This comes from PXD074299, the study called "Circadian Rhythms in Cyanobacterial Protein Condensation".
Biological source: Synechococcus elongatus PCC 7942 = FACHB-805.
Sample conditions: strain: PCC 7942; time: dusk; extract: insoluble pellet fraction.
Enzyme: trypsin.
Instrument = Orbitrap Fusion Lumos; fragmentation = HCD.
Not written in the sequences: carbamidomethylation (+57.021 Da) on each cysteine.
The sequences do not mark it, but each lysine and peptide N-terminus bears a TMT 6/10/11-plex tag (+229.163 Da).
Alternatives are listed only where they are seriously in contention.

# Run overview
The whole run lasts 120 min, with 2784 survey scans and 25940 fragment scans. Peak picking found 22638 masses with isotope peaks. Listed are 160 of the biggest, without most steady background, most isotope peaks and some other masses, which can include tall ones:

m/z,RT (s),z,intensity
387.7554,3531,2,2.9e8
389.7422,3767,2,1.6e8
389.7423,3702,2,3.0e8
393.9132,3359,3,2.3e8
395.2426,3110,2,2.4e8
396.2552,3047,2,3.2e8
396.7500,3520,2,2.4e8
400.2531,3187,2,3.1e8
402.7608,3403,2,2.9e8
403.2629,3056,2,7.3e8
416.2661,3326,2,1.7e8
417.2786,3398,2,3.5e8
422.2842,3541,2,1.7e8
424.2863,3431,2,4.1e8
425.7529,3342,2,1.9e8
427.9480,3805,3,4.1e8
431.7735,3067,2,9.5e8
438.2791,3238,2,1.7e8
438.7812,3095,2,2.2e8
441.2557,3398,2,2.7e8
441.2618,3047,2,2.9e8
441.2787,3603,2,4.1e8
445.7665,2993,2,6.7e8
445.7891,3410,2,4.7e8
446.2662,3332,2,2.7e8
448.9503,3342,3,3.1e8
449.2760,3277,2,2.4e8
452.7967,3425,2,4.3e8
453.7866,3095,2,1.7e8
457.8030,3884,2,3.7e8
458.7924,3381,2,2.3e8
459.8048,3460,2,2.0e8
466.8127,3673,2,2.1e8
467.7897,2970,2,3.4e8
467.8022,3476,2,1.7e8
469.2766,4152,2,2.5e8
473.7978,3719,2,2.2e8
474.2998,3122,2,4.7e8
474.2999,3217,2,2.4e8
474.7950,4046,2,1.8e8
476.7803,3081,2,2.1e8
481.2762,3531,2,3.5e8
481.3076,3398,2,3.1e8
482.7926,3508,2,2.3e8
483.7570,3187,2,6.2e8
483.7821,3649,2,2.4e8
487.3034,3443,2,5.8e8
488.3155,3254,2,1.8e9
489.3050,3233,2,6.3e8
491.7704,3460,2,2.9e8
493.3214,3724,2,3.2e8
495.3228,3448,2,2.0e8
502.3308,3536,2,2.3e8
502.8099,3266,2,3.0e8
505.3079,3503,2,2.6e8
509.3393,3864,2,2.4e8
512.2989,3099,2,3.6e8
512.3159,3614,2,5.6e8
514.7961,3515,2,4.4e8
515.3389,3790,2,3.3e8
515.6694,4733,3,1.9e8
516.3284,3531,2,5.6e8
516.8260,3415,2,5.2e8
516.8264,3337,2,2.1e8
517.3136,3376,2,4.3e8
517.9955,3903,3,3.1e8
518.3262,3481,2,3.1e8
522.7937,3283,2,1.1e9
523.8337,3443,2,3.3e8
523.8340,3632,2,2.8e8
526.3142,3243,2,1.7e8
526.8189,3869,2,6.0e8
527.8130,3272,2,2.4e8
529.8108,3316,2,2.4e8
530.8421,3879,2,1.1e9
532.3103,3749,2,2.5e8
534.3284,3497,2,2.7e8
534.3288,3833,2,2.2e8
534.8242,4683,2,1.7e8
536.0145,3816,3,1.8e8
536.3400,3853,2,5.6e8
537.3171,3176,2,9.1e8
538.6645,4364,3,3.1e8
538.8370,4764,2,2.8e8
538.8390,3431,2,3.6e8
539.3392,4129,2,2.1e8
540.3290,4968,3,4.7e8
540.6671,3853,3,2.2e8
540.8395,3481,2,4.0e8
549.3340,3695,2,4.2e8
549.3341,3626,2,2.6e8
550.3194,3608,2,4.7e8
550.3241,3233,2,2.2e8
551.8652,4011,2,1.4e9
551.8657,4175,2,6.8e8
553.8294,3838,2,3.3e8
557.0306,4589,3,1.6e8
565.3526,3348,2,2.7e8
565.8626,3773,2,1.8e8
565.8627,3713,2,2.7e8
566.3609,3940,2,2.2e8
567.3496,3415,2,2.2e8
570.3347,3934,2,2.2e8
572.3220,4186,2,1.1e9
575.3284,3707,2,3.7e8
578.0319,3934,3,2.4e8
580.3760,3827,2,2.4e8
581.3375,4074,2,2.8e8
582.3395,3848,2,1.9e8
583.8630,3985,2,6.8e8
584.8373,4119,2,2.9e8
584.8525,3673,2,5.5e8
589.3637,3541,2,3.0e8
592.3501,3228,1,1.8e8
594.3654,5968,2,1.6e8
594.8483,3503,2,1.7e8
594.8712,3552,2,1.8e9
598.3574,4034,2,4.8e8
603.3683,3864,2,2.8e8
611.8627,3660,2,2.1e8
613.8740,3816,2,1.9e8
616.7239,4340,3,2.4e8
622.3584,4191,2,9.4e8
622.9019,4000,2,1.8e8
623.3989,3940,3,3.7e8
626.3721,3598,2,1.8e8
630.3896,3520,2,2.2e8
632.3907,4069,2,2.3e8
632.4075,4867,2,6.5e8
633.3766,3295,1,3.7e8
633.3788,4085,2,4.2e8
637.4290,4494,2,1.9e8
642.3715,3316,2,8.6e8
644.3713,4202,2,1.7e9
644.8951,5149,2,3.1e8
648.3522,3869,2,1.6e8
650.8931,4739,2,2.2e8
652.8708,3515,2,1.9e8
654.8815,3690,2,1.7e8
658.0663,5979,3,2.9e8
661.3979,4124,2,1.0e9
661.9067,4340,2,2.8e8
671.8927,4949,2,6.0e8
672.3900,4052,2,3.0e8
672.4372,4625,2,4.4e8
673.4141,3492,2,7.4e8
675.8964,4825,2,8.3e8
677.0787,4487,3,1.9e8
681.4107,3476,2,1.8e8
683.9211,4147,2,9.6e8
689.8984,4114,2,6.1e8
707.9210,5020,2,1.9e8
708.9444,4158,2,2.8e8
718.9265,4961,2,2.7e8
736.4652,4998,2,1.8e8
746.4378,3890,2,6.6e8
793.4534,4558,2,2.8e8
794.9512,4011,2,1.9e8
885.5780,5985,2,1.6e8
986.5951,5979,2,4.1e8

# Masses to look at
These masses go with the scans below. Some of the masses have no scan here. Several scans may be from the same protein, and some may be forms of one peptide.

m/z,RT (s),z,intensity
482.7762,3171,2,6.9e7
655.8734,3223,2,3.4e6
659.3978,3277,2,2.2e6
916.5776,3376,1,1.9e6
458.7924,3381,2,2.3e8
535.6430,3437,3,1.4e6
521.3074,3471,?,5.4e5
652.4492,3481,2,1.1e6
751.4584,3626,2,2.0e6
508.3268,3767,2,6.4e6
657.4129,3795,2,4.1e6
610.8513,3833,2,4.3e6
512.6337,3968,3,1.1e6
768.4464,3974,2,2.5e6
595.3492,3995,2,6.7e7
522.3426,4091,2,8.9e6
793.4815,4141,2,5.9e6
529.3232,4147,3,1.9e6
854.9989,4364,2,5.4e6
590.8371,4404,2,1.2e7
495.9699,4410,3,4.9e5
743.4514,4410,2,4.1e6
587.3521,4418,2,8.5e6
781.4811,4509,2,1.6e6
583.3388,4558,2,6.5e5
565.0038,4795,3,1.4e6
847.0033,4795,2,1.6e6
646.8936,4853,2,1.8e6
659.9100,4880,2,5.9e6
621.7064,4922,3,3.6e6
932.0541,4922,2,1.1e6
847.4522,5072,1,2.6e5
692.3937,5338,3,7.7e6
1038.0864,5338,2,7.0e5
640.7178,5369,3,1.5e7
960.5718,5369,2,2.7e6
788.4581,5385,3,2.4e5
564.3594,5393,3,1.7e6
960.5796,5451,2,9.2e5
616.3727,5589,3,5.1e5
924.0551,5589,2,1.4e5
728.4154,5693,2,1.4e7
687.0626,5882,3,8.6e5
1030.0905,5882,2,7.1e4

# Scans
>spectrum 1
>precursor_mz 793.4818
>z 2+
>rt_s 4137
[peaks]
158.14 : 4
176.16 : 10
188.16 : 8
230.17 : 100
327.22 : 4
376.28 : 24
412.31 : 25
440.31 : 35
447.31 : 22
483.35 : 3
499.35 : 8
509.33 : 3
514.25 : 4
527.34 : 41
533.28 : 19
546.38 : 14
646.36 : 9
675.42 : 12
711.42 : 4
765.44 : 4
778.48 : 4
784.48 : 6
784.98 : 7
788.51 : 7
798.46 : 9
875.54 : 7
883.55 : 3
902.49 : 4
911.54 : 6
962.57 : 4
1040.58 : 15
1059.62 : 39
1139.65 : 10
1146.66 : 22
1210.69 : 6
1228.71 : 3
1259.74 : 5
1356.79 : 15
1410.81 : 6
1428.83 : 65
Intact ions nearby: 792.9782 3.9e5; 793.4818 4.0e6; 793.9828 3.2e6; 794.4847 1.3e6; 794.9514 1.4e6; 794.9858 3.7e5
Peaks accounted for:
- tag ion, 230.17
- b1, 327.22
- y1, 376.28
- a2, 412.31
- b2, 440.31
- y2, 447.31
- a3, 499.35
- b3-H2O, 509.33
- int. PSSIE, 514.25
- b3, 527.34
- y3, 546.38
- y4, 675.42
- b5, 711.42
- precursor-H2O²⁺, 784.48
- precursor-H2O²⁺ isotope, 784.98
- y5, 788.51
- b6, 798.46
- y6, 875.54
- a7, 883.55
- b7, 911.54
- y7, 962.57
- b8, 1040.58
- y8, 1059.62
- b9, 1139.65
- y9, 1146.66
- b10, 1210.69
- y10, 1259.74
Match: PISPSSIEVAK (confident)
Protein: Uncharacterized protein (Synpcc7942_1674, Q31ML5)

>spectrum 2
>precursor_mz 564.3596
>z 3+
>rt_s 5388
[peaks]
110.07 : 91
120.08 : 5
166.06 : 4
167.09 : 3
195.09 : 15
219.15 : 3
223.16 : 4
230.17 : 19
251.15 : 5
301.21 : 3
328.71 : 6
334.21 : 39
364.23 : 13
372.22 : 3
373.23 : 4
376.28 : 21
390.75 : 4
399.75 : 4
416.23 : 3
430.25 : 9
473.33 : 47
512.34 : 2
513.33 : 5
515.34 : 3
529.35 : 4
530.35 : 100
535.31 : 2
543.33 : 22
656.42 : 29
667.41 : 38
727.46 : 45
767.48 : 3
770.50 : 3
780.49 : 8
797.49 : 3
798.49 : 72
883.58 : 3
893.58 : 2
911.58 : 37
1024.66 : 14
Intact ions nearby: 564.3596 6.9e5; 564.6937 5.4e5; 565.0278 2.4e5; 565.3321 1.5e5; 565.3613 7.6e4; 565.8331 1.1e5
Peaks accounted for:
- imm(H), 110.07
- int. HG-CO, 167.09
- int. HG, 195.09
- int. LH-CO, 223.16
- tag ion, 230.17
- int. LH, 251.15
- b1, 301.21
- y4²⁺, 334.21
- int. LLH, 364.23
- y1, 376.28
- y5²⁺, 390.75
- b2, 430.25
- y2, 473.33
- y3-H2O, 512.34
- a3, 515.34
- y3, 530.35
- b3, 543.33
- b4, 656.42
- y4, 667.41
- b5, 727.46
- a6, 770.50
- y5, 780.49
- b6, 798.49
- a7, 883.58
- y6, 893.58
- b7, 911.58
- b8, 1024.66
Match: AELLAALLHGPK (confident)
Protein: ATPase (Synpcc7942_0178, Q31RV9)

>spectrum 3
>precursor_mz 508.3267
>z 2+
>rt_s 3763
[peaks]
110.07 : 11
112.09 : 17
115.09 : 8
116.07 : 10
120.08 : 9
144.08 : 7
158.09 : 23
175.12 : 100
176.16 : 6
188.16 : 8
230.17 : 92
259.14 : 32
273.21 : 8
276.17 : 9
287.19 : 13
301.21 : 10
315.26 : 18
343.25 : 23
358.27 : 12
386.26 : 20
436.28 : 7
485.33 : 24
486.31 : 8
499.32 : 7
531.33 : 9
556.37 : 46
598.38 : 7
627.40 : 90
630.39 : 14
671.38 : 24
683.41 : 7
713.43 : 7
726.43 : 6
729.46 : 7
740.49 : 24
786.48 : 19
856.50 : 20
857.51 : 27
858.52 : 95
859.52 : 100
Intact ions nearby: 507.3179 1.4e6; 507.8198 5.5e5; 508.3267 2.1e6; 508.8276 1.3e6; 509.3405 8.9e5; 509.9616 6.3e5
Peaks accounted for:
- imm(R-NH3), 112.09
- y1-NH3, 158.09
- y1, 175.12
- tag ion, 230.17
- y2-NH3, 259.14
- y2, 276.17
- b1, 287.19
- a2, 358.27
- b2, 386.26
- b3, 485.33
- precursor-H2O²⁺, 499.32
- y5, 531.33
- b4, 556.37
- b5, 627.40
- y6, 630.39
- y7, 729.46
- b6, 740.49
Match: GVVAAITR (confident)
Protein: DEAD/DEAH box helicase-like (Synpcc7942_1065, Q31PC4)

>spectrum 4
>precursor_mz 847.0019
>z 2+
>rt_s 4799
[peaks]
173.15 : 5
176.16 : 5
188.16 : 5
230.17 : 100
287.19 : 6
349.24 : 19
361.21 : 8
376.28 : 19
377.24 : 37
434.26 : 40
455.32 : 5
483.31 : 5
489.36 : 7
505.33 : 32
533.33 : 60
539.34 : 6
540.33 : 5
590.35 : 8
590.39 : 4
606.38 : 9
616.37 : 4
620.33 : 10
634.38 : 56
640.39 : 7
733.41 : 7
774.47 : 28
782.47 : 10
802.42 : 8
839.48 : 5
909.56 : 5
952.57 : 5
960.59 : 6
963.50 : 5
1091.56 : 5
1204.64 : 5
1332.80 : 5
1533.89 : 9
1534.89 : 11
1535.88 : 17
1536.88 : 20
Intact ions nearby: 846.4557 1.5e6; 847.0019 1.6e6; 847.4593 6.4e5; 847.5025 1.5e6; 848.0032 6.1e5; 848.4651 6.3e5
Peaks accounted for:
- tag ion, 230.17
- b1, 361.21
- y1, 376.28
- a2, 434.26
- y2, 489.36
- b4, 620.33
- b5, 733.41
- y6, 960.59
- b7, 963.50
- b8, 1091.56
- b9, 1204.64
- y10, 1332.80
Match: MTSAITEQLLK (confident)
Protein: Cyanate hydratase (cynS, Q59948)
Looks chimeric with: GPVGLEGLVTYK (2+), giving b3 483.31, y2 539.34, b4 540.33, y3 640.39, b6 782.47, b7 839.48, y6 909.56, b8 952.57

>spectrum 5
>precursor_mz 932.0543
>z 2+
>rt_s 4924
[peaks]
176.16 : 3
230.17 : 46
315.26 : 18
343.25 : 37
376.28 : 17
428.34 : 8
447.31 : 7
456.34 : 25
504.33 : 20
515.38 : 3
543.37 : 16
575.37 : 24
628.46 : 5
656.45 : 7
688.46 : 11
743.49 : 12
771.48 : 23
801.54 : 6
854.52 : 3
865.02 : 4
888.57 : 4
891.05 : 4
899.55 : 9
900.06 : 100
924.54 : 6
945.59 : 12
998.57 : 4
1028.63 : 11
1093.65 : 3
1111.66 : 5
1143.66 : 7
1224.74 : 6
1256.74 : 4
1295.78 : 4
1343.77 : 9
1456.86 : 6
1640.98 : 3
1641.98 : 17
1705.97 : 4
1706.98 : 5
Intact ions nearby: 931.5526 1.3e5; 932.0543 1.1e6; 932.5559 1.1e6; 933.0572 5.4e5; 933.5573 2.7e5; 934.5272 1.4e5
Peaks accounted for:
- tag ion, 230.17
- a1, 315.26
- b1, 343.25
- y1, 376.28
- a2, 428.34
- y2, 447.31
- b2, 456.34
- y3, 504.33
- a3, 515.38
- b3, 543.37
- y4, 575.37
- a4, 628.46
- b4, 656.45
- y5, 688.46
- a5, 743.49
- b5, 771.48
- y6, 801.54
- b6-CH4SO, 854.52
- y7, 888.57
- precursor-CH4SO²⁺, 900.06
- y8, 945.59
- b8-CH4SO, 998.57
- y9-CH4SO, 1028.63
- b9-CH4SO, 1111.66
- y10-CH4SO, 1143.66
- b10-CH4SO, 1224.74
- y11-CH4SO, 1256.74
- b11-CH4SO, 1295.78
- y12-CH4SO, 1343.77
- y13-CH4SO, 1456.86
Match: LISLDM[Oxidation]GSLIAGAK (confident)
Protein: Chaperone protein ClpB 2 (clpB2, O34209)

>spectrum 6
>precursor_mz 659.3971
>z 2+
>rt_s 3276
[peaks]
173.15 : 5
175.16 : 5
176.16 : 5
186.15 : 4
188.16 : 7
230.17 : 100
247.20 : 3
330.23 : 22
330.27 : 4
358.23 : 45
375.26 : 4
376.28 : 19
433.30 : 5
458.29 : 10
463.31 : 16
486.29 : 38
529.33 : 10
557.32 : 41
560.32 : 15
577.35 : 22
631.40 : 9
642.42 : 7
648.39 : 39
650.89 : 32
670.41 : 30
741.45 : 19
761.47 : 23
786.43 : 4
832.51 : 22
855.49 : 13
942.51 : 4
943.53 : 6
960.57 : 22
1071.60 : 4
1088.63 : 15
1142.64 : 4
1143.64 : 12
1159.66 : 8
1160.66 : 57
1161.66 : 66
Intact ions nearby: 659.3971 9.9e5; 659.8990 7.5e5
Peaks accounted for:
- tag ion, 230.17
- a1, 330.23
- b1, 358.23
- y1, 376.28
- a2, 458.29
- y2, 463.31
- b2, 486.29
- a3, 529.33
- b3, 557.32
- y3-NH3, 560.32
- y3, 577.35
- a4, 642.42
- y4, 648.39
- precursor-NH3²⁺, 650.89
- b4, 670.41
- b5, 741.45
- y5, 761.47
- y6, 832.51
- b6, 855.49
- b7, 942.51
- y7-NH3, 943.53
- y7, 960.57
Match: QQAIANSK (confident)
Protein: DEAD/DEAH box helicase-like (Synpcc7942_1065, Q31PC4)

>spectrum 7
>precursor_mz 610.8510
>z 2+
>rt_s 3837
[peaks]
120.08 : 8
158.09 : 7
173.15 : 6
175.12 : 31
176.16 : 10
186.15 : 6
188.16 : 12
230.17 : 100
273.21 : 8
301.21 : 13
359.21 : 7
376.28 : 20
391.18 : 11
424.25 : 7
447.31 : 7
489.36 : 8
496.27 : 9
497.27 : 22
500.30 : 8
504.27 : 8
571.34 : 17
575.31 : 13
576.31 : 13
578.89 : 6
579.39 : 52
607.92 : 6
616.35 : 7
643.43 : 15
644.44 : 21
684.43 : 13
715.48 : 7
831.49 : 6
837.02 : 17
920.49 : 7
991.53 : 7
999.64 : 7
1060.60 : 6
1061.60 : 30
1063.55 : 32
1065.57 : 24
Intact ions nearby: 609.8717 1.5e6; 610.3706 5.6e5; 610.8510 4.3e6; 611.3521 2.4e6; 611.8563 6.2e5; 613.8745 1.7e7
Peaks accounted for:
- imm(F), 120.08
- y1-NH3, 158.09
- y1, 175.12
- tag ion, 230.17
- a1, 273.21
- b1, 301.21
- b3, 500.30
- b4, 571.34
- b5, 684.43
- b6, 831.49
- y8, 920.49
Match: AAQAIFSQR (confident)
Protein: Flavin-containing monoamine oxidase (Synpcc7942_0369, Q31RB8)

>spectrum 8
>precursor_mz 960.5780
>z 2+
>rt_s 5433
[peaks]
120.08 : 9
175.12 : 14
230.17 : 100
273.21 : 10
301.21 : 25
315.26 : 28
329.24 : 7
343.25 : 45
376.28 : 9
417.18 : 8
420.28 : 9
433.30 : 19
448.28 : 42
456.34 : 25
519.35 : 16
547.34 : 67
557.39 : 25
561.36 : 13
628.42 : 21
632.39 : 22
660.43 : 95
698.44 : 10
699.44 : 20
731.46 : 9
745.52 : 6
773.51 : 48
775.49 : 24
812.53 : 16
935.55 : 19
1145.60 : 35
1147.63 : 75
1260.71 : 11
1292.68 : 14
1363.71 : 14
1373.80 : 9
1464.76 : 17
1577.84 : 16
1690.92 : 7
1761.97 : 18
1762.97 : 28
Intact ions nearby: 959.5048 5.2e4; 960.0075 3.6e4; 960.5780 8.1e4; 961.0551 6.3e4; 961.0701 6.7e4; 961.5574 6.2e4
Peaks accounted for:
- imm(F), 120.08
- tag ion, 230.17
- a1, 273.21
- b1, 301.21
- y1, 376.28
- int. PDGF, 417.18
- a2, 420.28
- y2, 433.30
- b2, 448.28
- a3, 519.35
- b3, 547.34
- y3, 561.36
- y4, 632.39
- b4, 660.43
- y5, 731.46
- a5, 745.52
- b5, 773.51
- y7, 935.55
- y9, 1147.63
- y10, 1260.71
- y11, 1373.80
Match: AFVLIPDGFVAQGK (fairly confident)
Protein: Threonine synthase (Synpcc7942_2612, Q31JX7)

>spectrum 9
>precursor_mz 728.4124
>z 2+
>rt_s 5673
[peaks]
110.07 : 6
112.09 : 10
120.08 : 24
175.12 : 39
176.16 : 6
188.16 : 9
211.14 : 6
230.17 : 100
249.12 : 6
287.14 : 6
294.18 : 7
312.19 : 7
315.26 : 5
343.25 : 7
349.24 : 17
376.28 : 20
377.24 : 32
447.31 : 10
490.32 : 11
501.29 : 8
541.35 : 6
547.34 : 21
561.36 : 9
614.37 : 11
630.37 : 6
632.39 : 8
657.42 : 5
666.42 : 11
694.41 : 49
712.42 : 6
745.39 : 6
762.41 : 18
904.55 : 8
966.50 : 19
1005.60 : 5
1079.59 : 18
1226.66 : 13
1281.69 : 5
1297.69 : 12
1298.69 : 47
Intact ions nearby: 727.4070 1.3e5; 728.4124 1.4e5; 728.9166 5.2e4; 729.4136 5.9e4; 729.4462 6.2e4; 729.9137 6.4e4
Peaks accounted for:
- imm(R-NH3), 112.09
- imm(F), 120.08
- y1, 175.12
- int. PI, 211.14
- tag ion, 230.17
- int. TF, 249.12
- y2-NH3, 287.14
- int. PIT-H2O, 294.18
- int. PIT, 312.19
- a1, 349.24
- b1, 377.24
- b2, 490.32
- b3, 547.34
- a4, 666.42
- b4, 694.41
- y6-NH3, 745.39
- y6, 762.41
- b6, 904.55
- y8, 966.50
- b7, 1005.60
- y9, 1079.59
Match: FLGFPITFER (confident)
Protein: Calcium-binding protein (Synpcc7942_0786, Q31Q51)

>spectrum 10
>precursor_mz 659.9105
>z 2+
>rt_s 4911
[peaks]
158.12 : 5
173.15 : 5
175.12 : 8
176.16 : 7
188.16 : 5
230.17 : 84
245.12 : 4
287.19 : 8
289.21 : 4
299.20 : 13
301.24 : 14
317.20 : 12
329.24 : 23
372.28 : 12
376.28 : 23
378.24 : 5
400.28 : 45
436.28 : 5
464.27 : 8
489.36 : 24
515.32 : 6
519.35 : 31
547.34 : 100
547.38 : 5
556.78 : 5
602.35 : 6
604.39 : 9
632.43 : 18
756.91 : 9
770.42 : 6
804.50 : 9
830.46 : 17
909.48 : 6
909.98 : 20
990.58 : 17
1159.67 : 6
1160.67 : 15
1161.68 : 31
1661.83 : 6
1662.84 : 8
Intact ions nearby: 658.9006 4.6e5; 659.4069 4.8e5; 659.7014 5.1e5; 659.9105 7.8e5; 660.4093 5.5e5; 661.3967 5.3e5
Peaks accounted for:
- tag ion, 230.17
- a1, 301.24
- b1, 329.24
- y1, 376.28
- y2, 489.36
- b2, 515.32
- b3, 602.35
- y3, 604.39
- y5, 804.50
- b5, 830.46
- y6, 990.58
Match: VWSIDLK (confident)
Protein: Flavin-containing monoamine oxidase (Synpcc7942_0369, Q31RB8)

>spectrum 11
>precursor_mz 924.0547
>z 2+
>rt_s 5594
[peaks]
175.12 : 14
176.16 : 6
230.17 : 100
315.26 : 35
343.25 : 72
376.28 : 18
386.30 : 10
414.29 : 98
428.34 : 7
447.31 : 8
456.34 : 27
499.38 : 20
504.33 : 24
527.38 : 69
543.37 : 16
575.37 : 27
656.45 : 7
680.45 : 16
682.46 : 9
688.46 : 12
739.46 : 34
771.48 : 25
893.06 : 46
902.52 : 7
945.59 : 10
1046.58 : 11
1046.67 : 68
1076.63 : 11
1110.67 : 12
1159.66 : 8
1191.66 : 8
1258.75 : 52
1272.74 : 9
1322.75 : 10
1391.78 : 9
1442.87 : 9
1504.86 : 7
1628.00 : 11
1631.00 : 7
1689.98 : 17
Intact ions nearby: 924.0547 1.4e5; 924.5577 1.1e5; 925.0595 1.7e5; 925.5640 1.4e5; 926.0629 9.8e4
Against scan 5, the neutral mass is about 16.00 Da lighter. Recurring here: scan 5's b4, b5, y1, y2, y3, y4, y5 and y8.
Peaks accounted for:
- tag ion, 230.17
- a1, 315.26
- b1, 343.25
- y1, 376.28
- a2, 428.34
- y2, 447.31
- b2, 456.34
- y3, 504.33
- b3, 543.37
- y4, 575.37
- b4, 656.45
- y5, 688.46
- b5, 771.48
- b6, 902.52
- y8, 945.59
- b8, 1046.58
- y9, 1076.63
- b9, 1159.66
- y10, 1191.66
- b10, 1272.74
- y12, 1391.78
- y13, 1504.86
Match: LISLDMGSLIAGAK (confident)
Protein: Chaperone protein ClpB 2 (clpB2, O34209)

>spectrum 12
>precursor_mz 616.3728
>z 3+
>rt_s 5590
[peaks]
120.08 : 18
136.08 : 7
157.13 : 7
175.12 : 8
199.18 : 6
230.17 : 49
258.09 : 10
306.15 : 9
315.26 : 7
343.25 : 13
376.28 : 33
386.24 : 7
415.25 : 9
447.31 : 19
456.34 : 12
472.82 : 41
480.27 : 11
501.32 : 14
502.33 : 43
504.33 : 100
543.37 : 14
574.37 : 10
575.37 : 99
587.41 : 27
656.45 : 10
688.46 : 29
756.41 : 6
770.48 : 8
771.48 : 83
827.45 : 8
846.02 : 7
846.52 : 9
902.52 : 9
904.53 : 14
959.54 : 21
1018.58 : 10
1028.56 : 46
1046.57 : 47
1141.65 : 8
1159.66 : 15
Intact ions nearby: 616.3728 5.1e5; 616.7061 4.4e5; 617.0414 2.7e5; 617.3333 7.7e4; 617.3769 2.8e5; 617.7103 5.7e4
The same neutral mass as scan 11, at another charge and at about the same time. Recurring here: scan 11's b6, b8, b9, y1, y2, y3, y4 and y5.
Peaks accounted for:
- tag ion, 230.17
- a1, 315.26
- b1, 343.25
- y1, 376.28
- y2, 447.31
- b2, 456.34
- y3, 504.33
- b3, 543.37
- y4, 575.37
- b4, 656.45
- y5, 688.46
- b5, 771.48
- b6, 902.52
- b7, 959.54
- a8, 1018.58
- b8-H2O, 1028.56
- b8, 1046.57
- b9-H2O, 1141.65
- b9, 1159.66
Match: LISLDMGSLIAGAK (confident)
Protein: Chaperone protein ClpB 2 (clpB2, O34209)

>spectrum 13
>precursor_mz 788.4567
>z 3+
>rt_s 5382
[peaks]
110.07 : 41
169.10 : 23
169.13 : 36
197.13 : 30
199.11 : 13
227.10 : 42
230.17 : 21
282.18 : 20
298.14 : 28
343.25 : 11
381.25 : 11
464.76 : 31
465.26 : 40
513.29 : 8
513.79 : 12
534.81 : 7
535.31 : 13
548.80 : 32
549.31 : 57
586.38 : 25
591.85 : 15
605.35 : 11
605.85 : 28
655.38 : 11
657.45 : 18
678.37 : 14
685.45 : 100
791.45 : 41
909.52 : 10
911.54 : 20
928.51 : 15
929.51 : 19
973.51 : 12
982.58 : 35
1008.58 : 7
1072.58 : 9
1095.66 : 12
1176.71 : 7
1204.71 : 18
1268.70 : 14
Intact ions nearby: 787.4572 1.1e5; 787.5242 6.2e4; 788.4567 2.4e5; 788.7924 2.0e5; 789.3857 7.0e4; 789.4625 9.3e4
Peaks accounted for:
- tag ion, 230.17
- int. AIP, 282.18
- int. PEA, 298.14
- b1, 343.25
- int. AIPV, 381.25
- b4, 586.38
- a5, 657.45
- b5, 685.45
- y9-CH4SO, 909.52
- b7, 911.54
- y9, 973.51
- b8, 982.58
- y10-CH4SO, 1008.58
- y10, 1072.58
- b9, 1095.66
- y12-CH4SO, 1204.71
- y12, 1268.70
Match: IVSGVPEAIPVVGSAM[Oxidation]VE[Dehydrated]LLR (doubtful); IVSGVPEAIPVVGS[Dehydrated]AM[Oxidation]VELLR (doubtful)
Too few site-determining ions to place the modification firmly.
Protein: Cytochrome b6 (petB, Q54711), if the peptide is right

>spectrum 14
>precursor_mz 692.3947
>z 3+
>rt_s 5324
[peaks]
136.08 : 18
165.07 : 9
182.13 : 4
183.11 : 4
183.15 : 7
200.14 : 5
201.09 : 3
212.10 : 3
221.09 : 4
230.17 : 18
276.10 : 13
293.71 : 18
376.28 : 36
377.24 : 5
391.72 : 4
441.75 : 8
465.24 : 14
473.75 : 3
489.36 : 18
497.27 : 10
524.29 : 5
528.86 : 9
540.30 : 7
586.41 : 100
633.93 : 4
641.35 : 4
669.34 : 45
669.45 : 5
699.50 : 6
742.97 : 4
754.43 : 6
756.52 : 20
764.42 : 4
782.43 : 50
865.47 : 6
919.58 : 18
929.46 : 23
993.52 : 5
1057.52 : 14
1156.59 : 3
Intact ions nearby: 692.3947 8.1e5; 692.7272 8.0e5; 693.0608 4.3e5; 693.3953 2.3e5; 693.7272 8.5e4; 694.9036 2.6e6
Peaks accounted for:
- imm(Y), 136.08
- int. YG, 221.09
- tag ion, 230.17
- int. M[Oxidation]Q, 276.10
- y3²⁺, 293.71
- y1, 376.28
- b1, 377.24
- y2, 489.36
- b2, 540.30
- y3, 586.41
- a3, 641.35
- b3, 669.34
- y4, 699.50
- a4, 754.43
- y5, 756.52
- b4-H2O, 764.42
- b4, 782.43
- b5-CH4SO, 865.47
- y6, 919.58
- b5, 929.46
- b6-CH4SO, 993.52
- b6, 1057.52
- b7, 1156.59
Match: FYEIM[Oxidation]QVYGLPLK (confident)
Protein: Cyanate hydratase (cynS, Q59948)

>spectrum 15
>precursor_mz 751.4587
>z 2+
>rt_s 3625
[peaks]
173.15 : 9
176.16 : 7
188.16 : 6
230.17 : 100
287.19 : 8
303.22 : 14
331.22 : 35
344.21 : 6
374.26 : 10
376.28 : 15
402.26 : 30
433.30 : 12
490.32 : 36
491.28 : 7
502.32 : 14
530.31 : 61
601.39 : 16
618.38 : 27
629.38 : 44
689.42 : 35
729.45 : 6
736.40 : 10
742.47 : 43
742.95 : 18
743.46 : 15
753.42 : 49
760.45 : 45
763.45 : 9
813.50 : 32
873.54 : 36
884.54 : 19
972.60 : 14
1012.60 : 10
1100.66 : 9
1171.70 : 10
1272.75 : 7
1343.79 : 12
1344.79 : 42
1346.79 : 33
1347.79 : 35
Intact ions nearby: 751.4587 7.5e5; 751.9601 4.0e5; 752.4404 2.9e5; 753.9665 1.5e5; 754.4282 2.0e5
Peaks accounted for:
- tag ion, 230.17
- a1, 303.22
- b1, 331.22
- a2, 374.26
- y1, 376.28
- b2, 402.26
- y2, 433.30
- y3, 490.32
- a3, 502.32
- b3, 530.31
- a4, 601.39
- y4, 618.38
- b4, 629.38
- y5, 689.42
- b5, 742.47
- precursor-NH3²⁺, 742.95
- precursor-NH3²⁺ isotope, 743.46
- y6, 760.45
- b6, 813.50
- y7, 873.54
- b7, 884.54
- y8, 972.60
- b8, 1012.60
- y9, 1100.66
- y10, 1171.70
Match: TAQVLAAQGGK (confident)
Protein: Uroporphyrinogen-III synthase (hemD, P42452)

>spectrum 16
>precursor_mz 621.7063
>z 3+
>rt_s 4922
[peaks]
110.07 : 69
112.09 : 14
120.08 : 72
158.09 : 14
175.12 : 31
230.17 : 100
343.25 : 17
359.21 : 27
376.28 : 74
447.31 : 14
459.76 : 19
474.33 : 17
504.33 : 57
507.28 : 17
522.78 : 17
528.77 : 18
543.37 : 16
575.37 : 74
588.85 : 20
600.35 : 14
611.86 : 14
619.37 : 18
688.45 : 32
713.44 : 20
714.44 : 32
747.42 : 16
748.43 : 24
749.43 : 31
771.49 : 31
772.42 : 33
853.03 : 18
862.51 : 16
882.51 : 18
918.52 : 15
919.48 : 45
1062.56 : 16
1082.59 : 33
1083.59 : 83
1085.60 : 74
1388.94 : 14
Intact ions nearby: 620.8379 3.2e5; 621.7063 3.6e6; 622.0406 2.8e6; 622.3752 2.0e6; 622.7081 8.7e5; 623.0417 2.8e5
The same neutral mass as scan 5, in a different charge state and at about the same time. Shared peaks include that scan's b1, b3, b5, y1, y2, y3, y4 and y5.
Peaks accounted for:
- tag ion, 230.17
- b1, 343.25
- y1, 376.28
- y2, 447.31
- y3, 504.33
- b3, 543.37
- y4, 575.37
- y5, 688.45
- b5, 771.49
- b6, 918.52
- b8, 1062.56
Match: LISLDM[Oxidation]GSLIAGAK (confident)
Protein: Chaperone protein ClpB 2 (clpB2, O34209)

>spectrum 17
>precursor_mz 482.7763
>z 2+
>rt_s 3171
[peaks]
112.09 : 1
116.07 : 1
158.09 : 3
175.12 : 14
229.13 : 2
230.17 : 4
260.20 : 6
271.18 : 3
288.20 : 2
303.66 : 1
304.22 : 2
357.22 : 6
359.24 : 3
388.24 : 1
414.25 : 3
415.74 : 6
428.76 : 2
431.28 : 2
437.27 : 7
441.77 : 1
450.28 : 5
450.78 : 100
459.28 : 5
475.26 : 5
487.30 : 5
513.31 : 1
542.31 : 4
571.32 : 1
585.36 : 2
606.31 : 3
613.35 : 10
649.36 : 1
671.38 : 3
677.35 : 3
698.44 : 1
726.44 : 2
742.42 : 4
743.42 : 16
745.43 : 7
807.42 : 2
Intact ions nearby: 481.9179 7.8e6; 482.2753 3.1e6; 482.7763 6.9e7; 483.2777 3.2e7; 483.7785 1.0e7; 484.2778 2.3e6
Peaks accounted for:
- imm(R-NH3), 112.09
- y1-NH3, 158.09
- y1, 175.12
- tag ion, 230.17
- y2-NH3, 271.18
- y2, 288.20
- y3, 359.24
- b2, 388.24
- a3, 431.28
- precursor-CH4SO²⁺, 450.78
- b3, 459.28
- y5-CH4SO, 513.31
- b4-CH4SO, 542.31
- b4, 606.31
- b5-CH4SO, 613.35
- a5, 649.36
- b5, 677.35
- b6-CH4SO, 726.44
Match: GTAM[Oxidation]ALR (confident)
Protein: Small ribosomal subunit protein uS7 (rpsG, Q31PV3)

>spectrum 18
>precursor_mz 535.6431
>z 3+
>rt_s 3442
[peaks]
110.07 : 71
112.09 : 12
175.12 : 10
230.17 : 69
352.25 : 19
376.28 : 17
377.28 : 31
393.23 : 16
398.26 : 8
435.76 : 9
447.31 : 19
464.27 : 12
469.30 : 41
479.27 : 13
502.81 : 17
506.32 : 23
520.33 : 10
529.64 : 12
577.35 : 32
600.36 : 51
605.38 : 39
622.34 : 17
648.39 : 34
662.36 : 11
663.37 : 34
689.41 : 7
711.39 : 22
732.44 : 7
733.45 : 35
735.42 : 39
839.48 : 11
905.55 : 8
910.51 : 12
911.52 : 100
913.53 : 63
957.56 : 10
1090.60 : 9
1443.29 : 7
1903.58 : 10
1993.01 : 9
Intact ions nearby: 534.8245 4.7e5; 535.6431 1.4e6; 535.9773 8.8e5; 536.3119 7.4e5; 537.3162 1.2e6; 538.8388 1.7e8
Peaks accounted for:
- imm(H), 110.07
- tag ion, 230.17
- y1, 376.28
- b1, 393.23
- b5²⁺, 435.76
- b6²⁺, 479.27
- b2, 506.32
- y3, 520.33
- precursor-H2O³⁺, 529.64
- y4, 577.35
- b3, 605.38
- y5, 648.39
- b4, 733.45
- y6, 735.42
Match: YLVQHSAGSGK (confident)
Protein: DEAD/DEAH box helicase-like (Synpcc7942_1065, Q31PC4)

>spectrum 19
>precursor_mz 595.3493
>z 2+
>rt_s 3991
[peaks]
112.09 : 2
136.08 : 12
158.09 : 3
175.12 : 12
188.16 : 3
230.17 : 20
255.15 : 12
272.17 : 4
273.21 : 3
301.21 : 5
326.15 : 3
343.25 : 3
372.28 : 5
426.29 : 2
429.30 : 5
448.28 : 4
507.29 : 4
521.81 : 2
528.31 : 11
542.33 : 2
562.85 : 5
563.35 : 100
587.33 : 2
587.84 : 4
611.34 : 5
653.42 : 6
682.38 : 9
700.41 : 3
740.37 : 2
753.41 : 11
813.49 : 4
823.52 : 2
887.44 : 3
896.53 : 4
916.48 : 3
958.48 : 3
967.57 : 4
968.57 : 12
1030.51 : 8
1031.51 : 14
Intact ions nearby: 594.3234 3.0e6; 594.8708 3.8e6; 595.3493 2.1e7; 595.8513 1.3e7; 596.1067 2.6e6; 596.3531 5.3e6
Peaks accounted for:
- imm(R-NH3), 112.09
- y1-NH3, 158.09
- y1, 175.12
- tag ion, 230.17
- b2-CH4SO, 426.29
- precursor-CH4SO²⁺, 563.35
- y5, 587.33
- b4-CH4SO, 653.42
- y6, 700.41
- y7, 813.49
- b6-CH4SO, 823.52
Match: M[Oxidation]LINLGQR (fairly confident)
Protein: Plastoquinone biosynthesis coenzyme/ Coq4 family protein (Synpcc7942_0304, Q31RI3)

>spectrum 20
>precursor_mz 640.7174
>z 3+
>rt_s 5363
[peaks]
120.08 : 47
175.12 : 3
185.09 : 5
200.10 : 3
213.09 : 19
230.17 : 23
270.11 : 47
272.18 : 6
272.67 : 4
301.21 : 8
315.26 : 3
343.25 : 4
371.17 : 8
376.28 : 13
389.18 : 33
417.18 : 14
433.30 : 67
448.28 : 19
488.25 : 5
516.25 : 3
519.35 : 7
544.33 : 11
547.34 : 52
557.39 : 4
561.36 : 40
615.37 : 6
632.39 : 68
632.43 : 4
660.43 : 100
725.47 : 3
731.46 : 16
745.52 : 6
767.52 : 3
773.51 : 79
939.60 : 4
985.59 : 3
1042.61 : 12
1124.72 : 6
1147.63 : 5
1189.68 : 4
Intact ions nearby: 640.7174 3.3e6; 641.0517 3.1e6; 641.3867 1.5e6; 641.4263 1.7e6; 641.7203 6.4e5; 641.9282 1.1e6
Same neutral mass as scan 8, at another charge. Recurring here: scan 8's b4, b5, y1, y2, y3, y4, y5 and y9.
Peaks accounted for:
- imm(F), 120.08
- int. PD-CO, 185.09
- int. AQ, 200.10
- int. PD, 213.09
- tag ion, 230.17
- int. PDG, 270.11
- y3-NH3²⁺, 272.67
- b1, 301.21
- y1, 376.28
- int. PDGF, 417.18
- y2, 433.30
- b2, 448.28
- int. PDGFV, 516.25
- a3, 519.35
- y3-NH3, 544.33
- b3, 547.34
- y3, 561.36
- y4-NH3, 615.37
- y4, 632.39
- a4, 632.43
- b4, 660.43
- y5, 731.46
- a5, 745.52
- b5, 773.51
- b7, 985.59
- b8, 1042.61
- y9, 1147.63
- b9, 1189.68
Match: AFVLIPDGFVAQGK (confident)
Protein: Threonine synthase (Synpcc7942_2612, Q31JX7)

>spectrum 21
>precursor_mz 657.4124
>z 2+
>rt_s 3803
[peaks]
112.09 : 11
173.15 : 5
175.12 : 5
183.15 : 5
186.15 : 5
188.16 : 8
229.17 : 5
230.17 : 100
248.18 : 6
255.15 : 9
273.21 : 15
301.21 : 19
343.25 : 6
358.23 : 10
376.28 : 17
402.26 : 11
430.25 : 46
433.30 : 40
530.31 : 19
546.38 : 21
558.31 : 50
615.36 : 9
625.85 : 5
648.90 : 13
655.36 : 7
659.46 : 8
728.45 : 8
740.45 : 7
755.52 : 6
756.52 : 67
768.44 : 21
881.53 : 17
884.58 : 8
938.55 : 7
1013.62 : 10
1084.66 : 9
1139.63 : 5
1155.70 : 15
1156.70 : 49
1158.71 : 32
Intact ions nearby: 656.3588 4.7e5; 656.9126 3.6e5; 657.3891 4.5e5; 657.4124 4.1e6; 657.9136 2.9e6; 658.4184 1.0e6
Peaks accounted for:
- tag ion, 230.17
- a1, 273.21
- b1, 301.21
- y1, 376.28
- a2, 402.26
- b2, 430.25
- y2, 433.30
- a3, 530.31
- y3, 546.38
- b3, 558.31
- precursor-NH3²⁺, 648.90
- b4, 655.36
- y4, 659.46
- a5, 740.45
- y5, 756.52
- b5, 768.44
- b6, 881.53
- y6, 884.58
- b7, 938.55
- y7, 1013.62
Match: AEQPLIGK (confident)
Protein: Uroporphyrinogen-III synthase (hemD, P42452)

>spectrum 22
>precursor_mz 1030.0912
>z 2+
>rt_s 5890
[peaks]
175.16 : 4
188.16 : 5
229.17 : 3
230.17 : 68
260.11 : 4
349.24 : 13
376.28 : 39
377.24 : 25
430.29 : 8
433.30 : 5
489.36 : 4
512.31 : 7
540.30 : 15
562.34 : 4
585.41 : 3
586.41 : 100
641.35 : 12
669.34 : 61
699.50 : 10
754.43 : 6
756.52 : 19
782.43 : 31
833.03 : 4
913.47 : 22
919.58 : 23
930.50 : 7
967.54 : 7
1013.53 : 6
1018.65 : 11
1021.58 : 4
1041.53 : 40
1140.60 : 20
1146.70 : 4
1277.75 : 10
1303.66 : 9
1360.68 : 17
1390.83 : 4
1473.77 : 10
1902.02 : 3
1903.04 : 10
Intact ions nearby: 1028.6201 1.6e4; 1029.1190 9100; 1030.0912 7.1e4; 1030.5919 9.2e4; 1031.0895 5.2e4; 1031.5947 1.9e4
Against scan 14, this peptide measures about 15.99 Da lighter. The peaks in common include that scan's b3, b4, y1, y2, y3, y4, y5 and y6. Moved by the same mass: that scan's b5 to 913.47, b6 to 1041.53, b7 to 1140.60.
Peaks accounted for:
- tag ion, 230.17
- int. MQ, 260.11
- a1, 349.24
- y1, 376.28
- b1, 377.24
- y2, 489.36
- a2, 512.31
- b2, 540.30
- y3, 586.41
- a3, 641.35
- b3, 669.34
- y4, 699.50
- a4, 754.43
- y5, 756.52
- b4, 782.43
- b5, 913.47
- y6, 919.58
- a6, 1013.53
- y7, 1018.65
- precursor-NH3²⁺, 1021.58
- b6, 1041.53
- b7, 1140.60
- y8, 1146.70
- y9, 1277.75
- b8, 1303.66
- b9, 1360.68
- y10, 1390.83
- b10, 1473.77
Match: FYEIMQVYGLPLK (confident)
Protein: Cyanate hydratase (cynS, Q59948)

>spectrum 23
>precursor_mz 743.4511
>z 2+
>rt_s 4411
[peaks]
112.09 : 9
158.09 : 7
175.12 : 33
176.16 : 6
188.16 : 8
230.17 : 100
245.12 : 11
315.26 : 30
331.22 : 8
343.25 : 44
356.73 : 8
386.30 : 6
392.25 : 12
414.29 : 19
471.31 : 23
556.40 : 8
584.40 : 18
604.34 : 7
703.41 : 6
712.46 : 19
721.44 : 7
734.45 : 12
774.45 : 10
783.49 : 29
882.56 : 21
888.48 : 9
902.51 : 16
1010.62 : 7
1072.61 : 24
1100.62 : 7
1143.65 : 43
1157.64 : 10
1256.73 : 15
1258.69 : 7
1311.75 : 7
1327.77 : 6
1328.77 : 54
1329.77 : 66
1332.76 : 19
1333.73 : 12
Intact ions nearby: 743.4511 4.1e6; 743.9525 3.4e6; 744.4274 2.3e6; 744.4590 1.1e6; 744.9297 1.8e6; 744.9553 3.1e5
Peaks accounted for:
- imm(R-NH3), 112.09
- y1-NH3, 158.09
- y1, 175.12
- tag ion, 230.17
- y2-NH3, 245.12
- a1, 315.26
- b1, 343.25
- a2, 386.30
- b2, 414.29
- b3, 471.31
- a4, 556.40
- b4, 584.40
- y5, 604.34
- y6, 703.41
- b5, 712.46
- precursor-H2O²⁺, 734.45
- y7, 774.45
- b6, 783.49
- b7, 882.56
- y8, 902.51
- b8, 1010.62
- y10, 1072.61
- y11, 1143.65
Match: LAGIQAVQTLSR (confident)
Protein: DEAD/DEAH box helicase-like (Synpcc7942_1065, Q31PC4)

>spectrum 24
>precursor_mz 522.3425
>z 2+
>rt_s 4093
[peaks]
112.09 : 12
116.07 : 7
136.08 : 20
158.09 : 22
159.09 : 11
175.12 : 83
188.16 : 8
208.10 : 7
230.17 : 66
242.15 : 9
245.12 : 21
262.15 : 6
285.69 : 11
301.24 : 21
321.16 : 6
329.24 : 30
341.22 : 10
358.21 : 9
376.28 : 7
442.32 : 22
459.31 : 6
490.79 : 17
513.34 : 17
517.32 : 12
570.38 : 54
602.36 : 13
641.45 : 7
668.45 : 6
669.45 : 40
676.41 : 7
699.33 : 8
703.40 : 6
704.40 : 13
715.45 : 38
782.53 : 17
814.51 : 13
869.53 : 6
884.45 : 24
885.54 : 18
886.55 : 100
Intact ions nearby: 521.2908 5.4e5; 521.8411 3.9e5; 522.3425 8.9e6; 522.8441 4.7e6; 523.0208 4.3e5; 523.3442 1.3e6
Peaks accounted for:
- imm(R-NH3), 112.09
- y1-NH3, 158.09
- y1, 175.12
- tag ion, 230.17
- int. IQ, 242.15
- y2-NH3, 245.12
- y2, 262.15
- a1, 301.24
- b1, 329.24
- int. IQV, 341.22
- y3-NH3, 358.21
- b2, 442.32
- precursor-H2O²⁺, 513.34
- b3, 570.38
- y5, 602.36
- a4, 641.45
- b4, 669.45
- y6, 715.45
- b5, 782.53
Match: VIQVLSR (confident)
Protein: Chaperone protein ClpB 2 (clpB2, O34209)

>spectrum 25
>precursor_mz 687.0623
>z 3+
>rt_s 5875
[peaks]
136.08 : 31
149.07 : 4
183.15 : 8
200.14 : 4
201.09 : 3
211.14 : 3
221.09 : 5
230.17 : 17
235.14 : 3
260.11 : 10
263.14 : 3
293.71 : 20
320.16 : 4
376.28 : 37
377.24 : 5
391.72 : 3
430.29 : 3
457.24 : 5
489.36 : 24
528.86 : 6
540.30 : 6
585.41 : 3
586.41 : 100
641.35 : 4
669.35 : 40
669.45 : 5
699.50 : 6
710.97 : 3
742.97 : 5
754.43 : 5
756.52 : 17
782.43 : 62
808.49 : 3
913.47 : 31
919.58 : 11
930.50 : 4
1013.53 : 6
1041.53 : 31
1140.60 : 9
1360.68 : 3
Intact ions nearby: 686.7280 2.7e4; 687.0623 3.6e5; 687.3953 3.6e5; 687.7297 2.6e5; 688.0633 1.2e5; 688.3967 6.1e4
The same neutral mass as scan 22, in a different charge state and at about the same time. Shared peaks include scan 22's b7, b9, y1, y2, y3, y4, y5 and y6.
Peaks accounted for:
- imm(Y), 136.08
- int. LP-CO, 183.15
- int. LP, 211.14
- int. YG, 221.09
- tag ion, 230.17
- int. VY-CO, 235.14
- int. MQ, 260.11
- int. VY, 263.14
- y3²⁺, 293.71
- int. VYG, 320.16
- y1, 376.28
- b1, 377.24
- y2, 489.36
- b2, 540.30
- y3, 586.41
- a3, 641.35
- b3, 669.35
- y4, 699.50
- a4, 754.43
- y5, 756.52
- b4, 782.43
- b5, 913.47
- y6, 919.58
- a6, 1013.53
- b6, 1041.53
- b7, 1140.60
- b9, 1360.68
Match: FYEIMQVYGLPLK (confident)
Protein: Cyanate hydratase (cynS, Q59948)

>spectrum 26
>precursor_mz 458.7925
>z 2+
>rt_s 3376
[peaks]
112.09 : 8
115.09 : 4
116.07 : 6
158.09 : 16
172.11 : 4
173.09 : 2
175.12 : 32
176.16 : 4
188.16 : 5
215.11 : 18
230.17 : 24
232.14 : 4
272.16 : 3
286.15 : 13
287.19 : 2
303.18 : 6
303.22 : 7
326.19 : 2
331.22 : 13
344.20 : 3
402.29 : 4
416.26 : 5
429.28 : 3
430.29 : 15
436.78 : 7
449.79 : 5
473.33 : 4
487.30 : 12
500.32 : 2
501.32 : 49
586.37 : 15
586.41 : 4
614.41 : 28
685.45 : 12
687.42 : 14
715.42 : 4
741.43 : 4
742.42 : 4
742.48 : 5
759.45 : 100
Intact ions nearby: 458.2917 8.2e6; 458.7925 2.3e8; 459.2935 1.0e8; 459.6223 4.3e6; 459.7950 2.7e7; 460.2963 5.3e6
Peaks accounted for:
- imm(R-NH3), 112.09
- y1-NH3, 158.09
- y1, 175.12
- y2-NH3, 215.11
- tag ion, 230.17
- y2, 232.14
- y3-NH3, 286.15
- y3, 303.18
- a1, 303.22
- b1, 331.22
- a2, 402.29
- y4, 416.26
- b2, 430.29
- precursor-H2O²⁺, 449.79
- a3, 473.33
- y5, 487.30
- b3, 501.32
- y6, 586.37
- a4, 586.41
- b4, 614.41
- b5, 685.45
Match: TVAIAGR (confident)
Protein: Uncharacterized protein (Synpcc7942_1674, Q31ML5)

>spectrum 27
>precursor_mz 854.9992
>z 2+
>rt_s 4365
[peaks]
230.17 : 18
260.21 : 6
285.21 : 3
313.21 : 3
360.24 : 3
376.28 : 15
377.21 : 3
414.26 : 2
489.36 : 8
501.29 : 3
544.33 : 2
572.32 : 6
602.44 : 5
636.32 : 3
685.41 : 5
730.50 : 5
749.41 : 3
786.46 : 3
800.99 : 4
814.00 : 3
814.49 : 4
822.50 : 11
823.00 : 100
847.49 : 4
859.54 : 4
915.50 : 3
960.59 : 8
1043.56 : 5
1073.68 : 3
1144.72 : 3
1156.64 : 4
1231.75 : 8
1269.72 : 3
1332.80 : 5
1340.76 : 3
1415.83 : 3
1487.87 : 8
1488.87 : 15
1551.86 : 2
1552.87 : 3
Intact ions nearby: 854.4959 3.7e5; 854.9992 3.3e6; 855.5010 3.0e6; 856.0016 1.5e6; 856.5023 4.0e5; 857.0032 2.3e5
Against scan 4, the neutral mass is about 15.99 Da heavier. Shared peaks include scan 4's y1, y2, y6 and y10. Moved by the same mass: that scan's b1 to 377.21, b4 to 636.32, b5 to 749.41.
Peaks accounted for:
- tag ion, 230.17
- y1, 376.28
- b1, 377.21
- b2-CH4SO, 414.26
- y2, 489.36
- b3-CH4SO, 501.29
- b4-CH4SO, 572.32
- y3, 602.44
- b4, 636.32
- b5-CH4SO, 685.41
- y4, 730.50
- b5, 749.41
- b6-CH4SO, 786.46
- precursor-CH4SO²⁺, 823.00
- y5, 859.54
- b7-CH4SO, 915.50
- y6, 960.59
- b8-CH4SO, 1043.56
- y7, 1073.68
- y8, 1144.72
- b9-CH4SO, 1156.64
- y9, 1231.75
- b10-CH4SO, 1269.72
- y10, 1332.80
Match: M[Oxidation]TSAITEQLLK (confident)
Protein: Cyanate hydratase (cynS, Q59948)

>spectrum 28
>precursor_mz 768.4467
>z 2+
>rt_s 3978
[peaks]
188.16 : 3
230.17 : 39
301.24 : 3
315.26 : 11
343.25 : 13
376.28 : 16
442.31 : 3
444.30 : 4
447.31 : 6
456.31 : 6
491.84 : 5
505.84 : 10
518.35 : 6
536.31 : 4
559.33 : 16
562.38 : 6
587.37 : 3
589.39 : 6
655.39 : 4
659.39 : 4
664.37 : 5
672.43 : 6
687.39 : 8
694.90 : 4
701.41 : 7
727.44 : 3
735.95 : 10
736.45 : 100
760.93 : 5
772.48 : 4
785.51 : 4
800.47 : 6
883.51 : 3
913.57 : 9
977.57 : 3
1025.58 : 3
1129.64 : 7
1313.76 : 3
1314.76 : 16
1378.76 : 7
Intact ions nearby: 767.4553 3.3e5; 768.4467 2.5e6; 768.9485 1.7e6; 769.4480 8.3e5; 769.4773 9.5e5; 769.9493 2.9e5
Peaks accounted for:
- tag ion, 230.17
- a1, 315.26
- b1, 343.25
- y1, 376.28
- b2, 444.30
- y2, 447.31
- y3, 518.35
- b3, 559.33
- y4, 589.39
- a5, 659.39
- y5-CH4SO, 672.43
- b5, 687.39
- precursor-CH4SO²⁺, 736.45
- a6, 772.48
- y6-CH4SO, 785.51
- b6, 800.47
- b7-CH4SO, 883.51
- y8-CH4SO, 913.57
- y8, 977.57
- b9-CH4SO, 1025.58
- y10-CH4SO, 1129.64
Match: ITDGALM[Oxidation]AAAK (confident)
Protein: Chaperone protein ClpB 2 (clpB2, O34209)

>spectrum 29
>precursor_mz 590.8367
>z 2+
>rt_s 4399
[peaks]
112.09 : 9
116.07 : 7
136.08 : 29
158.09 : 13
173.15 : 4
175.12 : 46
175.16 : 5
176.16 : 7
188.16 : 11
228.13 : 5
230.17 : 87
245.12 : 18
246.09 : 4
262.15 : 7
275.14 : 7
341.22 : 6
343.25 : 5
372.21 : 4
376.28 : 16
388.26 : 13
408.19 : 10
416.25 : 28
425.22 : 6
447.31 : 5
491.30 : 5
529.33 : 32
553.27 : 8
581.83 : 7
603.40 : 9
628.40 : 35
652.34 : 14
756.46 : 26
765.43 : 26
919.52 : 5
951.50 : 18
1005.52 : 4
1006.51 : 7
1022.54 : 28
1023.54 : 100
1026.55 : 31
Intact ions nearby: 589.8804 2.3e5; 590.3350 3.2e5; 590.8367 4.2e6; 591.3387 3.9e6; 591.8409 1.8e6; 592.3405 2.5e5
Peaks accounted for:
- imm(R-NH3), 112.09
- imm(Y), 136.08
- y1-NH3, 158.09
- y1, 175.12
- int. VQ, 228.13
- tag ion, 230.17
- y2-NH3, 245.12
- y2, 262.15
- int. LVQ, 341.22
- a1, 388.26
- y3-NH3, 408.19
- b1, 416.25
- y3, 425.22
- b2, 529.33
- y4, 553.27
- precursor-H2O²⁺, 581.83
- b3, 628.40
- y5, 652.34
- b4, 756.46
- y6, 765.43
- b5, 919.52
Match: WLVQYSR (confident)
Protein: Small ribosomal subunit protein uS7 (rpsG, Q31PV3)

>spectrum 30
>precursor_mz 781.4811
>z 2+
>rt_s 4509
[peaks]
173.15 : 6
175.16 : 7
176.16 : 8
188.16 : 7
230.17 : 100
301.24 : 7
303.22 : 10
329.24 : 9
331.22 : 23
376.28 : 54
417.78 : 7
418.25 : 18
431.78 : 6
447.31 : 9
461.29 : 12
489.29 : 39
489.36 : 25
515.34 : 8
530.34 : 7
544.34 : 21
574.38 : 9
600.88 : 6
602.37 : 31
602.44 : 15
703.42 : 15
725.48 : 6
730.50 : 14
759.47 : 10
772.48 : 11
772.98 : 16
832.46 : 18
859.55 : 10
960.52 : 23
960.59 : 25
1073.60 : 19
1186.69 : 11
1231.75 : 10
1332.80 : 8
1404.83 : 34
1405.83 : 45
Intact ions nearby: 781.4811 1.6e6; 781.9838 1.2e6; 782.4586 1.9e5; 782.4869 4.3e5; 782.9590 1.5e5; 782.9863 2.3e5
Against scan 4, the neutral mass is about 131.04 Da lighter. Shared peaks include scan 4's y1, y2 and y6. Moved by the same mass: that scan's b4 to 489.29 (b3 here), b5 to 602.37 (b4 here), b7 to 832.46 (b6 here), b8 to 960.52 (b7 here), b9 to 1073.60 (b8 here).
Peaks accounted for:
- tag ion, 230.17
- a1, 303.22
- b1, 331.22
- y1, 376.28
- b2, 418.25
- a3, 461.29
- b3, 489.29
- y2, 489.36
- a4, 574.38
- b4, 602.37
- y3, 602.44
- b5, 703.42
- y4, 730.50
- precursor-H2O²⁺, 772.48
- precursor-NH3²⁺, 772.98
- b6, 832.46
- y5, 859.55
- b7, 960.52
- y6, 960.59
- b8, 1073.60
- b9, 1186.69
- y9, 1231.75
Match: TSAITEQLLK (confident)
Protein: Cyanate hydratase (cynS, Q59948)

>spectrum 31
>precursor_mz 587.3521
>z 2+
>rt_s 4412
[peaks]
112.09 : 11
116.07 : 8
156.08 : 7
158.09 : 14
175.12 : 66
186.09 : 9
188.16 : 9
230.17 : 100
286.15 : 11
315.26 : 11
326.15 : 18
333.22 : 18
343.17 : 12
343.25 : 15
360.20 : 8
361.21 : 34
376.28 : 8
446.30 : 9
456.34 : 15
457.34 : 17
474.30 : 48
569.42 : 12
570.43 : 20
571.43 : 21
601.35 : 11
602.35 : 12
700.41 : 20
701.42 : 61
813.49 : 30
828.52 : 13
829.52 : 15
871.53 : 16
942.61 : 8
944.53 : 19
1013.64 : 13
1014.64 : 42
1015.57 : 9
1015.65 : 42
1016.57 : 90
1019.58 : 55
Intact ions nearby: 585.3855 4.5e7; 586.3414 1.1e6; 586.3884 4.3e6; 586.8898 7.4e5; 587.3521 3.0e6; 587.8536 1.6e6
Compared with scan 19, the neutral mass is about 15.99 Da lighter. Recurring here: scan 19's y1, y6 and y7.
Peaks accounted for:
- imm(R-NH3), 112.09
- y1-NH3, 158.09
- y1, 175.12
- tag ion, 230.17
- y2-NH3, 286.15
- a1, 333.22
- y3-NH3, 343.17
- y3, 360.20
- b1, 361.21
- a2, 446.30
- b2, 474.30
- y6, 700.41
- b4, 701.42
- y7, 813.49
- b6, 871.53
Match: MLINLGQR (confident)
Protein: Plastoquinone biosynthesis coenzyme/ Coq4 family protein (Synpcc7942_0304, Q31RI3)

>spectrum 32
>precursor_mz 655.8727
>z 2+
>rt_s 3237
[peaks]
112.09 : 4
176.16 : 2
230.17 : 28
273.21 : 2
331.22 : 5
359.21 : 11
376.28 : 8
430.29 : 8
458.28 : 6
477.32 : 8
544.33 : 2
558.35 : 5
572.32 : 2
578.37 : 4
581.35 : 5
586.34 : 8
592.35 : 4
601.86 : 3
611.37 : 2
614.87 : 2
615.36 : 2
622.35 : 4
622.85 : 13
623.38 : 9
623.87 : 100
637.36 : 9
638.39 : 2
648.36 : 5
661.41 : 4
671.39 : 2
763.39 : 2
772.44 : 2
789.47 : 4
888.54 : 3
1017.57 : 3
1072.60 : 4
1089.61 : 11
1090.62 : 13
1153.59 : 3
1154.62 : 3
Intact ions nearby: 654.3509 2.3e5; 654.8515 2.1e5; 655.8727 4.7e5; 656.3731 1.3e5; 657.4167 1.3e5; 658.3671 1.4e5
Peaks accounted for:
- tag ion, 230.17
- a1, 331.22
- b1, 359.21
- y1, 376.28
- a2, 430.29
- b2, 458.28
- y2, 477.32
- a3, 558.35
- y3, 578.37
- b3, 586.34
- precursor-CH4SO²⁺, 623.87
- y4-CH4SO, 661.41
- y5-CH4SO, 789.47
- y6-CH4SO, 888.54
Match: EVQM[Oxidation]TTK (confident)
Protein: DEAD/DEAH box helicase-like (Synpcc7942_1065, Q31PC4)

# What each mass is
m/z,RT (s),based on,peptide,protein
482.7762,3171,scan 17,GTAM[Oxidation]ALR,rpsG
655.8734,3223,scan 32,EVQM[Oxidation]TTK,DEAD/DEAH box helicase-like (Q31PC4)
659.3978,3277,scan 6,QQAIANSK,DEAD/DEAH box helicase-like (Q31PC4)
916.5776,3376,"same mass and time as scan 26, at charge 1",TVAIAGR,Uncharacterized protein (Q31ML5)
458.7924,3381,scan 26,TVAIAGR,Uncharacterized protein (Q31ML5)
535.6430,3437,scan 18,YLVQHSAGSGK,DEAD/DEAH box helicase-like (Q31PC4)
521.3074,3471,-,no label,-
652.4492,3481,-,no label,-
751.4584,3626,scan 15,TAQVLAAQGGK,hemD
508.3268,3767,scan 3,GVVAAITR,DEAD/DEAH box helicase-like (Q31PC4)
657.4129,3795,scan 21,AEQPLIGK,hemD
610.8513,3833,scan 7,AAQAIFSQR,Flavin-containing monoamine oxidase (Q31RB8)
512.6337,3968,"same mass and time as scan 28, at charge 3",ITDGALM[Oxidation]AAAK,clpB2
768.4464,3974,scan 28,ITDGALM[Oxidation]AAAK,clpB2
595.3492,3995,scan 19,M[Oxidation]LINLGQR,Plastoquinone biosynthesis coenzyme/ Coq4 family protein (Q31RI3)
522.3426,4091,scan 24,VIQVLSR,clpB2
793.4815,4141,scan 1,PISPSSIEVAK,Uncharacterized protein (Q31ML5)
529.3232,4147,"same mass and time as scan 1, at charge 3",PISPSSIEVAK,Uncharacterized protein (Q31ML5)
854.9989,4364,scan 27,M[Oxidation]TSAITEQLLK,cynS
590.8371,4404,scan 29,WLVQYSR,rpsG
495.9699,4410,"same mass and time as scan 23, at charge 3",LAGIQAVQTLSR,DEAD/DEAH box helicase-like (Q31PC4)
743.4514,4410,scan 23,LAGIQAVQTLSR,DEAD/DEAH box helicase-like (Q31PC4)
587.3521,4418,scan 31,MLINLGQR,Plastoquinone biosynthesis coenzyme/ Coq4 family protein (Q31RI3)
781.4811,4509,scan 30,TSAITEQLLK,cynS
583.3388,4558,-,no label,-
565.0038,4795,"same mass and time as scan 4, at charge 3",MTSAITEQLLK,cynS
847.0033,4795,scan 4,MTSAITEQLLK,cynS
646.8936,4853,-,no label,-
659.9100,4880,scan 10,VWSIDLK,Flavin-containing monoamine oxidase (Q31RB8)
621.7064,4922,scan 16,LISLDM[Oxidation]GSLIAGAK,clpB2
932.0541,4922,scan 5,LISLDM[Oxidation]GSLIAGAK,clpB2
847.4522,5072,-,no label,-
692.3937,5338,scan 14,FYEIM[Oxidation]QVYGLPLK,cynS
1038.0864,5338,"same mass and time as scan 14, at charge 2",FYEIM[Oxidation]QVYGLPLK,cynS
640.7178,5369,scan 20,AFVLIPDGFVAQGK,Threonine synthase (Q31JX7)
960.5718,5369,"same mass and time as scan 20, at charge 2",AFVLIPDGFVAQGK,Threonine synthase (Q31JX7)
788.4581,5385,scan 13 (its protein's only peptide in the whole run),IVSGVPEAIPVVGSAM[Oxidation]VE[Dehydrated]LLR (only a guess),"petB, if the peptide is right (rests on one peptide)"
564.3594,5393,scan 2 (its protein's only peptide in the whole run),AELLAALLHGPK,ATPase (Q31RV9) (rests on one peptide)
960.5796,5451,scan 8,AFVLIPDGFVAQGK,Threonine synthase (Q31JX7)
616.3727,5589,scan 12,LISLDMGSLIAGAK,clpB2
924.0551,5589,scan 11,LISLDMGSLIAGAK,clpB2
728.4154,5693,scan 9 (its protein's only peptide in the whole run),FLGFPITFER,Calcium-binding protein (Q31Q51) (rests on one peptide)
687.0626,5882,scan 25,FYEIMQVYGLPLK,cynS
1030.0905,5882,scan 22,FYEIMQVYGLPLK,cynS

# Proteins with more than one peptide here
- Scans 1 and 26: 2 peptides of Uncharacterized protein (Synpcc7942_1674, Q31ML5). These scans cover residues 45-62 of its 103 residues.
- Scans 3, 6, 18, 23 and 32: 5 peptides of DEAD/DEAH box helicase-like (Synpcc7942_1065, Q31PC4). These scans cover residues 204-210, 307-317, 368-375, 698-709 and 972-979 of its 1039 residues.
- Scans 4, 14, 22, 25, 27 and 30: 3 peptides of Cyanate hydratase (cynS, Q59948). These scans cover residues 1-11 and 88-100 of its 146 residues.
- Scans 5, 11, 12, 16, 24 and 28: 3 peptides of Chaperone protein ClpB 2 (clpB2, O34209). These scans cover residues 194-200, 241-254 and 371-381 of its 895 residues.
- Scans 7 and 10: 2 peptides of Flavin-containing monoamine oxidase (Synpcc7942_0369, Q31RB8). These scans cover residues 74-80 and 476-484 of its 484 residues.
- Scans 15 and 21: 2 peptides of Uroporphyrinogen-III synthase (hemD, P42452). These scans cover residues 2-9 and 100-110 of its 264 residues.
- Scans 17 and 29: 2 peptides of Small ribosomal subunit protein uS7 (rpsG, Q31PV3). These scans cover residues 96-109 of its 156 residues.